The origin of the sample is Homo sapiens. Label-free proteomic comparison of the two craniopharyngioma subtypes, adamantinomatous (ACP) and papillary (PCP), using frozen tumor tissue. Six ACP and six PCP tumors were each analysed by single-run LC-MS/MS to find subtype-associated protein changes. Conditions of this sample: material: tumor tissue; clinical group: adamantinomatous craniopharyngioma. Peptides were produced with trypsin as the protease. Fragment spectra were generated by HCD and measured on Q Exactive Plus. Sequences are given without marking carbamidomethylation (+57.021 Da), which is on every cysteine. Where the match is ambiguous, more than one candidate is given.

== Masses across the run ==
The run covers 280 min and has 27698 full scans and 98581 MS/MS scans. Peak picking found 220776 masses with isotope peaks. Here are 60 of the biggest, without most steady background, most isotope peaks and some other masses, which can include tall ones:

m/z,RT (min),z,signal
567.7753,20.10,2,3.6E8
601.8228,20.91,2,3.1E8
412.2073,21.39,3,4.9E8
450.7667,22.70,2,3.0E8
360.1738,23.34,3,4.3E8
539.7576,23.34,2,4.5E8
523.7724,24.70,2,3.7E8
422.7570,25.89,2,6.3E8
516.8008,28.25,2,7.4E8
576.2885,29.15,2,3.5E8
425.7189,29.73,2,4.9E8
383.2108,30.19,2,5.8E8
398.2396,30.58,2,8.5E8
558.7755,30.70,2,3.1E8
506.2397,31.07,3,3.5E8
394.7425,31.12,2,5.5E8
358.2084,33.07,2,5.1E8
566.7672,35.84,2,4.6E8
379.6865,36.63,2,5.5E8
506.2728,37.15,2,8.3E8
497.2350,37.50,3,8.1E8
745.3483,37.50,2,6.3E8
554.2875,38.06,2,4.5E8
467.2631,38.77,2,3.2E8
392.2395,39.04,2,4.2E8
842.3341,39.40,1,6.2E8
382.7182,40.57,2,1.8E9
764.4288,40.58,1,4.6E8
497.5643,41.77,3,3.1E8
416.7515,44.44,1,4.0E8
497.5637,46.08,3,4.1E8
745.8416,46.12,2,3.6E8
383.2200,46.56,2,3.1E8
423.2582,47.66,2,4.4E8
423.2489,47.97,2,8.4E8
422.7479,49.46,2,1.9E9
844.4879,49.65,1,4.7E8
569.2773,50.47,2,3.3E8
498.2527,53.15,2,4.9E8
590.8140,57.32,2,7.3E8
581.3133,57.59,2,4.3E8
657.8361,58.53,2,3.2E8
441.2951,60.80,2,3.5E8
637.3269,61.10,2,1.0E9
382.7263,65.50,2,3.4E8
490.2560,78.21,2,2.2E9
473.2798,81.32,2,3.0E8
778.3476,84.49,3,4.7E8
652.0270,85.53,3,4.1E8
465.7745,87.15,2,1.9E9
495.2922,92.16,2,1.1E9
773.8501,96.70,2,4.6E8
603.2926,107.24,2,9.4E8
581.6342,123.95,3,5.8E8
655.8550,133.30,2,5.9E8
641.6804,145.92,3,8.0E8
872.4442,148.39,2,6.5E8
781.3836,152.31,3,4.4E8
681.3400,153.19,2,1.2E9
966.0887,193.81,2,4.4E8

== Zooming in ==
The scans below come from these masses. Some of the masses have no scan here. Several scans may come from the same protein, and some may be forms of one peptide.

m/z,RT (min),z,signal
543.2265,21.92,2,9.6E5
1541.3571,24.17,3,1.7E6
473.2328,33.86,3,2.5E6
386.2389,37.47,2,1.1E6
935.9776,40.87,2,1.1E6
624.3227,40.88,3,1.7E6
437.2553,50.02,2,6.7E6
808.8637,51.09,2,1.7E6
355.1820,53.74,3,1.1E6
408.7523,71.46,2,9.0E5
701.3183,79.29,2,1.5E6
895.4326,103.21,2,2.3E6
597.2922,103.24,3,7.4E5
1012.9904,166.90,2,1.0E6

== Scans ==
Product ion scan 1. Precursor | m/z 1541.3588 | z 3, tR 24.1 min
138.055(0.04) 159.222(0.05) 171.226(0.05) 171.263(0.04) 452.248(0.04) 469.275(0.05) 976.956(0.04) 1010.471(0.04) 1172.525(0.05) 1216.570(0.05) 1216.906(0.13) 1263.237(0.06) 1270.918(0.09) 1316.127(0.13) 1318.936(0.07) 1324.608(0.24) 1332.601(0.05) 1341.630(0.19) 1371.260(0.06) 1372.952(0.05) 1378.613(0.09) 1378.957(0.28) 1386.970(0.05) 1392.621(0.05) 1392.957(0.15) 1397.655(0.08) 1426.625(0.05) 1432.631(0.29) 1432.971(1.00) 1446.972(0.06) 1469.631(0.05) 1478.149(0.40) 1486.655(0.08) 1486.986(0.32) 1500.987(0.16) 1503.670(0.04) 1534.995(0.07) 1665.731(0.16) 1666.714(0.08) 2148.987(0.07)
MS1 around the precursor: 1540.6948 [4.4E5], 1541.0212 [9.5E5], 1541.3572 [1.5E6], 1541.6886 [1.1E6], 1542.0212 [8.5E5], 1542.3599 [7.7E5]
Proposed sequence: SSSFCSMERDEEDSIIVSEGIIEEYLAFDHIDIEEGFHGK isolated at M+2, 60%
Source protein: Primary cilium assembly protein FAM149B1 (FAM149B1, Q96BN6), if the peptide is right
Matched peaks: y17++ = 1010.471, y21++ = 1216.570, y23-NH3++ = 1316.127, y23++ = 1324.608, y12-H2O+ = 1378.613, b26++ = 1503.670, p-NH3+++ = 1534.995, y18+ = 2148.987

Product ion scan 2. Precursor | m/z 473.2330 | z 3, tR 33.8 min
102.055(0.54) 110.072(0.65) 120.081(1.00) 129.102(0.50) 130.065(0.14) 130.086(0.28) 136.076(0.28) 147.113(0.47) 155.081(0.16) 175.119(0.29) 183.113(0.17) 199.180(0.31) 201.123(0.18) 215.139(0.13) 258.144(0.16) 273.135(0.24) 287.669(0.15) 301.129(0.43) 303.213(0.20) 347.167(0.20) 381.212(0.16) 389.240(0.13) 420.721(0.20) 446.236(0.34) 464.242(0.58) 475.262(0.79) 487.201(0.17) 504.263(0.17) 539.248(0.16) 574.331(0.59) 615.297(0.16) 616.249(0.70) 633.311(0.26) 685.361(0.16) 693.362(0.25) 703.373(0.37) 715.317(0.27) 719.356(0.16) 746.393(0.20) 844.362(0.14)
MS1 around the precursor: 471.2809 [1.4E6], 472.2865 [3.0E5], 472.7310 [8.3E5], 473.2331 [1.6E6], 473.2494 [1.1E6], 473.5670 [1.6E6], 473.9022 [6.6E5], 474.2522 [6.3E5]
Proposed sequence: HYWEVEVGDRK, 99%
Source protein: Butyrophilin subfamily 3 member A3 (BTN3A3, O00478) (or a close relative)
Matched peaks: imm E = 102.055, imm H = 110.072, y1-H2O+ = 129.102, y1-NH3+ = 130.086, imm Y = 136.076, y1+ = 147.113, a2+ = 273.135, y5++ = 287.669, b2+ = 301.129, y2+ = 303.213, y4+ = 475.262, y5+ = 574.331, b4+ = 616.249, y6-H2O+ = 685.361, y6+ = 703.373, b5+ = 715.317, b6+ = 844.362

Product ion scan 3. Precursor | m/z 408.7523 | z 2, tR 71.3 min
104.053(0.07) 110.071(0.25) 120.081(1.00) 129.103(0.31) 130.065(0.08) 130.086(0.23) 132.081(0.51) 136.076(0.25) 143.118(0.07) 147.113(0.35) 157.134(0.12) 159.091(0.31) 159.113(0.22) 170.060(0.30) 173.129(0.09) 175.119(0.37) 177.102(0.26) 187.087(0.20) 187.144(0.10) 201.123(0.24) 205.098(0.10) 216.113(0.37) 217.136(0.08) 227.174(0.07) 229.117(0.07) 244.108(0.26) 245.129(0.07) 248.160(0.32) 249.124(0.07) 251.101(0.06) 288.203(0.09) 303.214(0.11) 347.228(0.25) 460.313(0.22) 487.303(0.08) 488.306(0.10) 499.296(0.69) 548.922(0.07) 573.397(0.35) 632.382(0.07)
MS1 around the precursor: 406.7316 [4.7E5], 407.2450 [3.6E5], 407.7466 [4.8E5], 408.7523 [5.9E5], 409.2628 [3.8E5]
Proposed sequence: GWILVTK, 99%
Source protein: Sorting nexin-17 (SNX17, Q15036)
Matched peaks: y1-H2O+ = 129.103, y1-NH3+ = 130.086, y1+ = 147.113, imm W = 159.091, a2+ = 216.113, b2+ = 244.108, y2+ = 248.160, y3+ = 347.228, y4+ = 460.313, y5+ = 573.397

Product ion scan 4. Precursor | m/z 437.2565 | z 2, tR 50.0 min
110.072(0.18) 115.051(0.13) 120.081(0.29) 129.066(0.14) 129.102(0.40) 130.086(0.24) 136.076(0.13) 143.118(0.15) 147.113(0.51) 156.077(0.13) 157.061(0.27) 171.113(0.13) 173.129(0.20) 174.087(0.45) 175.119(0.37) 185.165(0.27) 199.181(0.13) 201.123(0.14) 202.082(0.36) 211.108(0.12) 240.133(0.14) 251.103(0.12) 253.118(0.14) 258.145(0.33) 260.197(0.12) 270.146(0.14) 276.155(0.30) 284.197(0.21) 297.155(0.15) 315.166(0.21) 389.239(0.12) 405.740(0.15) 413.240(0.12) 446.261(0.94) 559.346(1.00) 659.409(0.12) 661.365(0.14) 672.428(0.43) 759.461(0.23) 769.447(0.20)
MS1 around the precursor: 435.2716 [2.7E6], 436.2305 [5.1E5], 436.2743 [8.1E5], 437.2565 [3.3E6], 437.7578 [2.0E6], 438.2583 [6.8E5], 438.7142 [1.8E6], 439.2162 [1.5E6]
Proposed sequence: NSLLGLEK, 99%
Source protein: Butyrophilin subfamily 3 member A3 (BTN3A3, O00478) (or a close relative)
Matched peaks: y1-H2O+ = 129.102, y1-NH3+ = 130.086, internal-LG-CO = 143.118, y1+ = 147.113, internal-LG = 171.113, internal-SL-CO = 173.129, a2+ = 174.087, internal-SL = 201.123, b2+ = 202.082, y2-H2O+ = 258.145, y2+ = 276.155, internal-LLG = 284.197, b3-H2O+ = 297.155, b3+ = 315.166, y3+ = 389.239, internal-LGLE = 413.240, y4+ = 446.261, y5+ = 559.346, y6+ = 672.428, y7+ = 759.461

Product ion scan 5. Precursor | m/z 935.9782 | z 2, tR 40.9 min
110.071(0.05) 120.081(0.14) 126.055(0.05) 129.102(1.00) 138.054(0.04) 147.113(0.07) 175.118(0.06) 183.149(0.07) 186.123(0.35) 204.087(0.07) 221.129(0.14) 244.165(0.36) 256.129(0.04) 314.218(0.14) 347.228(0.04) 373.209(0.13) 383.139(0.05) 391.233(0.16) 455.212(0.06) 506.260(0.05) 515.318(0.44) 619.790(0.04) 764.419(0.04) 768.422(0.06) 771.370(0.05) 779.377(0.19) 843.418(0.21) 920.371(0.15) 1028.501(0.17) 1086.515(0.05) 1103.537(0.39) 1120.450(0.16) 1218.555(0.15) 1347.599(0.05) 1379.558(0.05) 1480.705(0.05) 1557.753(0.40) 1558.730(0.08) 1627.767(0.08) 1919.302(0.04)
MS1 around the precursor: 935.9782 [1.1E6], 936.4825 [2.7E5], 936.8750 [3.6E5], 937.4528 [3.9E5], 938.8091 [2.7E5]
Proposed sequence: GKKPIEDPANDTVDFPK, 99%
Source protein: Catenin delta-1 (CTNND1, O60716)
Matched peaks: imm F = 120.081, y1-H2O+ = 129.102, y1+ = 147.113, b2+ = 186.123, y2+ = 244.165, b3+ = 314.218, y3+ = 391.233, internal-PIED = 455.212, y4+ = 506.260, b7+ = 768.422, y14++ = 779.377, y15++ = 843.418, y10-NH3+ = 1086.515, y10+ = 1103.537, y11+ = 1218.555, y12+ = 1347.599, y14+ = 1557.753

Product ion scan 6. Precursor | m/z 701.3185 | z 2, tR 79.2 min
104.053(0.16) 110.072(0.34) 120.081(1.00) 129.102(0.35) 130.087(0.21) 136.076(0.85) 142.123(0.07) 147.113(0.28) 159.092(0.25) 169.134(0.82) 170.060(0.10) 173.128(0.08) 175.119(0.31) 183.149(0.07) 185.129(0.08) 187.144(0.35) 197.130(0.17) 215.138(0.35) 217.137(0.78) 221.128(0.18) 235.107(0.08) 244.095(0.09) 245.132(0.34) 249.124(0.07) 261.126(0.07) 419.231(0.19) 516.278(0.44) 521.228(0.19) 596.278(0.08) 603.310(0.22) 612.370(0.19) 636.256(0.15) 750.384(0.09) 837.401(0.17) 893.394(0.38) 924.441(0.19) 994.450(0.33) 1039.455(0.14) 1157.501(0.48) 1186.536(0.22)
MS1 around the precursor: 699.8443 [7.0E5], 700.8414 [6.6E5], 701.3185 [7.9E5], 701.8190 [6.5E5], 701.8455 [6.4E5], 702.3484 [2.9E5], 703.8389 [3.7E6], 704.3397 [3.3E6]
Proposed sequence: IMYTGTVDCWR, 99%
Source protein: ADP/ATP translocase 1 (SLC25A4, P12235) (or a close relative)
Matched peaks: imm M = 104.053, imm Y = 136.076, imm W = 159.092, y1+ = 175.119, a2+ = 217.137, b2+ = 245.132, y3+ = 521.228, y4+ = 636.256, y7+ = 893.394, y8+ = 994.450, y9+ = 1157.501

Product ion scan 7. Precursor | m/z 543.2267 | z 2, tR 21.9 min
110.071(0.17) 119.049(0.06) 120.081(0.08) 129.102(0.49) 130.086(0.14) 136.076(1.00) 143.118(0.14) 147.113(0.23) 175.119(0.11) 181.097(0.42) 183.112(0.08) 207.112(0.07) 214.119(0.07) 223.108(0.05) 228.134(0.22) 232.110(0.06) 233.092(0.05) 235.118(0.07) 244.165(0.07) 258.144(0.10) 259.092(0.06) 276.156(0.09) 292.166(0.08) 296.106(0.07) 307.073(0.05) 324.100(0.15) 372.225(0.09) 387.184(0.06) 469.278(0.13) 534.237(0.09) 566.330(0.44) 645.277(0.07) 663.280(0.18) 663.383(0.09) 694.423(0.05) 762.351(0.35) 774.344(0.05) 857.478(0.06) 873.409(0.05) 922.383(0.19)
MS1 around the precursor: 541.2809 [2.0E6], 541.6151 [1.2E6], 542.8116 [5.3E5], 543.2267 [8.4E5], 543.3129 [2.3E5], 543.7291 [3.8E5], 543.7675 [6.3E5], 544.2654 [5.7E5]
Proposed sequence: YCVEEEEK, 99%
Source protein: General transcription factor II-I (GTF2I, P78347)
Matched peaks: y1-H2O+ = 129.102, y1-NH3+ = 130.086, imm Y = 136.076, y1+ = 147.113, y2-H2O+ = 258.144, internal-EE = 259.092, y2+ = 276.156, a2+ = 296.106, b2+ = 324.100, y3-H2O+ = 387.184, y4+ = 534.237, y5-H2O+ = 645.277, y5+ = 663.280, y6+ = 762.351, y7+ = 922.383

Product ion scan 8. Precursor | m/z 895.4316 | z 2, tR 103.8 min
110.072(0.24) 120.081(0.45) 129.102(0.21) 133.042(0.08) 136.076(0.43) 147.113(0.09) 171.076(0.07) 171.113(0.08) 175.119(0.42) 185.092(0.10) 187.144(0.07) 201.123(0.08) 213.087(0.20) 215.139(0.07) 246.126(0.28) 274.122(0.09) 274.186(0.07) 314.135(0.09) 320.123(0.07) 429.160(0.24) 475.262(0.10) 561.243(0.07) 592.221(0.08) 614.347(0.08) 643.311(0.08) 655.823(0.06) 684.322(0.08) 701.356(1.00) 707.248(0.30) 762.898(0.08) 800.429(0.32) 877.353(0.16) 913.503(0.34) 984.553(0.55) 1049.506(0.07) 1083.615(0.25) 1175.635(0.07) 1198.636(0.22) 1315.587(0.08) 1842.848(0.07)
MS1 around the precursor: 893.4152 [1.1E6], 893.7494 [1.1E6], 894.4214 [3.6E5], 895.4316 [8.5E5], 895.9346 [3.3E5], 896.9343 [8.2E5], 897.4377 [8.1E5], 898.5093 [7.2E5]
Proposed sequence: PDTDYDVALVPESNVR, 99%
Source protein: von Willebrand factor A domain-containing protein 1 (VWA1, Q6PCB0)
Matched peaks: imm Y = 136.076, internal-VA = 171.113, y1+ = 175.119, a2+ = 185.092, b2+ = 213.087, y2+ = 274.186, b3+ = 314.135, b4+ = 429.160, y4+ = 475.262, b5+ = 592.221, y6-NH3+ = 684.322, y6+ = 701.356, b6+ = 707.248, y7+ = 800.429, b8+ = 877.353, y8+ = 913.503, y9+ = 984.553, y10+ = 1083.615, y11+ = 1198.636, b12+ = 1315.587

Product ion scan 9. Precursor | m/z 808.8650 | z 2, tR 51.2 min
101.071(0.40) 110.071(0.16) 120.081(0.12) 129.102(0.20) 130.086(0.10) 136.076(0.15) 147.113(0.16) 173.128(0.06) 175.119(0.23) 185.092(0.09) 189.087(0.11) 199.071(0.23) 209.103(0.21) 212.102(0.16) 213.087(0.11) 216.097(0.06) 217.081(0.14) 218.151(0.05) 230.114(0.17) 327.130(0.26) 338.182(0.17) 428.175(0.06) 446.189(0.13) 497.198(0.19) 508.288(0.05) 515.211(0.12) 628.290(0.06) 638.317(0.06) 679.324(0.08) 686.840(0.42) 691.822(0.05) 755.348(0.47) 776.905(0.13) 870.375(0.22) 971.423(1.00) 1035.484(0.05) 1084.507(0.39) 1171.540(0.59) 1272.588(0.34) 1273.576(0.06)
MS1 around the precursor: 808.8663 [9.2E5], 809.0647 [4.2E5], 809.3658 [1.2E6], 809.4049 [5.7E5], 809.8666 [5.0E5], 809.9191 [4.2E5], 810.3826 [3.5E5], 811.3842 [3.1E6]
Proposed sequence: DTQTSITDSCAVYR, 99%
Source protein: Signal recognition particle receptor subunit beta (SRPRB, Q9Y5M8)
Matched peaks: imm Q = 101.071, imm Y = 136.076, y1+ = 175.119, a2+ = 189.087, b2-H2O+ = 199.071, internal-TQ-H2O = 212.102, b2+ = 217.081, internal-TQ = 230.114, b3-H2O+ = 327.130, y2+ = 338.182, b4-H2O+ = 428.175, b4+ = 446.189, y4+ = 508.288, b5-H2O+ = 515.211, b6-H2O+ = 628.290, y12-H2O++ = 691.822, y6+ = 755.348, y7+ = 870.375, y8+ = 971.423, y9+ = 1084.507, y10+ = 1171.540, y11+ = 1272.588

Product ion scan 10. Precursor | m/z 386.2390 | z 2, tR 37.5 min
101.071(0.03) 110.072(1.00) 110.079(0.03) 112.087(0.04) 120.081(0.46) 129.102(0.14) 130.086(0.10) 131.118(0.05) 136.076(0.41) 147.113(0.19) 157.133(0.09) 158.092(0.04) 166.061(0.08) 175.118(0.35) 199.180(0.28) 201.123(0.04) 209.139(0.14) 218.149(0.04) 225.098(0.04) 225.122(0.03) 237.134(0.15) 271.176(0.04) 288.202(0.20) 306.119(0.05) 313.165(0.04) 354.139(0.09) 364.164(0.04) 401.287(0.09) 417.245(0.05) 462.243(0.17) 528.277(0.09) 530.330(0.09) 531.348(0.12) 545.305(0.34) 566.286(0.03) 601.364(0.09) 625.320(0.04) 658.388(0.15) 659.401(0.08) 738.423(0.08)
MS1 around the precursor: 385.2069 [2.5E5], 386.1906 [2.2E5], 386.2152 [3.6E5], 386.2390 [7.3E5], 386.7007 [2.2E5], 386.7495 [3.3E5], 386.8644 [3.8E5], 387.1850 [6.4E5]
Proposed sequence: LGAELIR, 35%; else IGAELLR, 30%; else IGAELIR, 30%
The I/L forms fit the peaks equally well.
Source protein: A disintegrin and metalloproteinase with thrombospondin motifs 13 (ADAMTS13, Q76LX8) (or a close relative)
Matched peaks for the leading candidate: imm R-NH3 = 112.087, y1-NH3+ = 158.092, y1+ = 175.118, y2-NH3+ = 271.176, y2+ = 288.202, y3+ = 401.287, y4+ = 530.330, y5+ = 601.364, y6+ = 658.388

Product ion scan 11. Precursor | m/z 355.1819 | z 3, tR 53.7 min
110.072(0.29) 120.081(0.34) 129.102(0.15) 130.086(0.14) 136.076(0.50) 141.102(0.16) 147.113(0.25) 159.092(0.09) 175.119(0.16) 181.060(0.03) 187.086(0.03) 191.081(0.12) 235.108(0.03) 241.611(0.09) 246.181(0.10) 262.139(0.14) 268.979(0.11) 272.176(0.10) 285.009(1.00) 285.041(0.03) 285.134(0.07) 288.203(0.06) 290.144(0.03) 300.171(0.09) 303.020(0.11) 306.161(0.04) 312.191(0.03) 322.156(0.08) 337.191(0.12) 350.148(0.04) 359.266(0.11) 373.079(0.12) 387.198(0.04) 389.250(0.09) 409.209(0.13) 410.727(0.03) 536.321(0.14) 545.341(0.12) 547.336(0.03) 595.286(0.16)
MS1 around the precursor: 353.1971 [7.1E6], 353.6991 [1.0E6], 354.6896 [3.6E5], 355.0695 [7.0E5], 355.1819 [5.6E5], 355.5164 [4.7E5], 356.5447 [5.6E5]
Proposed sequence: QDFHFTLR, 99%
Source protein: UDP-GalNAc:beta-1,3-N-acetylgalactosaminyltransferase 1 (B3GALNT1, O75752)
Matched peaks: imm H = 110.072, imm F = 120.081, y1+ = 175.119, y2+ = 288.203, y5++ = 337.191, y3+ = 389.250, y6++ = 410.727, y4+ = 536.321

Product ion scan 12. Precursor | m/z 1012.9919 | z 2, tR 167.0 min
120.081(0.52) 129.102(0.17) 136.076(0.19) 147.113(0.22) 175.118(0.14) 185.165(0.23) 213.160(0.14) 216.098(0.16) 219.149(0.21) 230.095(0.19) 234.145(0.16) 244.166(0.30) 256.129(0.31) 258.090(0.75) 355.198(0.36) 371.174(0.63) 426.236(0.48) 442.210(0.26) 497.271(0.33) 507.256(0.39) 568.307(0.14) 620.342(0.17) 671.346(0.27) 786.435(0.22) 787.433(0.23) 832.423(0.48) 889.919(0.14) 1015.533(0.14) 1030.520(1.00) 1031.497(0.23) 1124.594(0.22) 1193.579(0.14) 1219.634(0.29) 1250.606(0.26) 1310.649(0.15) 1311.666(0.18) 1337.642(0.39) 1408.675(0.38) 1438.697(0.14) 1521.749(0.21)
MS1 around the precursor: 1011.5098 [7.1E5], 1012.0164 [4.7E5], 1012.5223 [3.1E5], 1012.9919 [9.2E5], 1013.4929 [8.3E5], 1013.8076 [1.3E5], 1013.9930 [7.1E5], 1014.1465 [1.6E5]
Proposed sequence: VFPCIASGYPTPDISWSK, 99%
Source protein: Basement membrane-specific heparan sulfate proteoglycan core protein (HSPG2, P98160)
Matched peaks: imm F = 120.081, y1-H2O+ = 129.102, imm Y = 136.076, y1+ = 147.113, internal-ASG = 216.098, a2+ = 219.149, internal-PC-CO = 230.095, y2+ = 234.145, internal-PC = 258.090, internal-PCI = 371.174, internal-PCIA = 442.210, y4+ = 507.256, y5+ = 620.342, y7+ = 832.423, y16++ = 889.919, y9+ = 1030.520, b11+ = 1193.579, y11+ = 1250.606, y12+ = 1337.642, y13+ = 1408.675, y14+ = 1521.749

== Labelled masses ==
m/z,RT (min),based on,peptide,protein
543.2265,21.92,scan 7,YCVEEEEK,GTF2I
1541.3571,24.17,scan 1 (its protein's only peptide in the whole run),SSSFCSMERDEEDSIIVSEGIIEEYLAFDHIDIEEGFHGK isolated at M+2 (uncertain),"FAM149B1, if the peptide is right (rests on one peptide)"
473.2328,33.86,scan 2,HYWEVEVGDRK,BTN3A3 (or a close relative)
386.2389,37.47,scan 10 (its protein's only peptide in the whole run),LGAELIR (I or L uncertain),ADAMTS13 (or a close relative) (rests on one peptide)
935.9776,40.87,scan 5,GKKPIEDPANDTVDFPK,CTNND1
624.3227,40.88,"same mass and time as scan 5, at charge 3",GKKPIEDPANDTVDFPK,CTNND1
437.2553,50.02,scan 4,NSLLGLEK,BTN3A3 (or a close relative)
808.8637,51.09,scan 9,DTQTSITDSCAVYR,SRPRB
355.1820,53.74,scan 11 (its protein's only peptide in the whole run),QDFHFTLR,B3GALNT1 (rests on one peptide)
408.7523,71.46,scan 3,GWILVTK,SNX17
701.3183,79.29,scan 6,IMYTGTVDCWR,SLC25A4 (or a close relative)
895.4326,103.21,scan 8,PDTDYDVALVPESNVR,VWA1
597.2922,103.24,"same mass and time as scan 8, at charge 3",PDTDYDVALVPESNVR,VWA1
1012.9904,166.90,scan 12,VFPCIASGYPTPDISWSK,HSPG2

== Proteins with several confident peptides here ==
- Scans 2 and 4: 2 peptides of Butyrophilin subfamily 3 member A3 (BTN3A3, O00478). These scans cover residues 224-231 and 395-405 of its 584 residues. Each could also come from a close relative.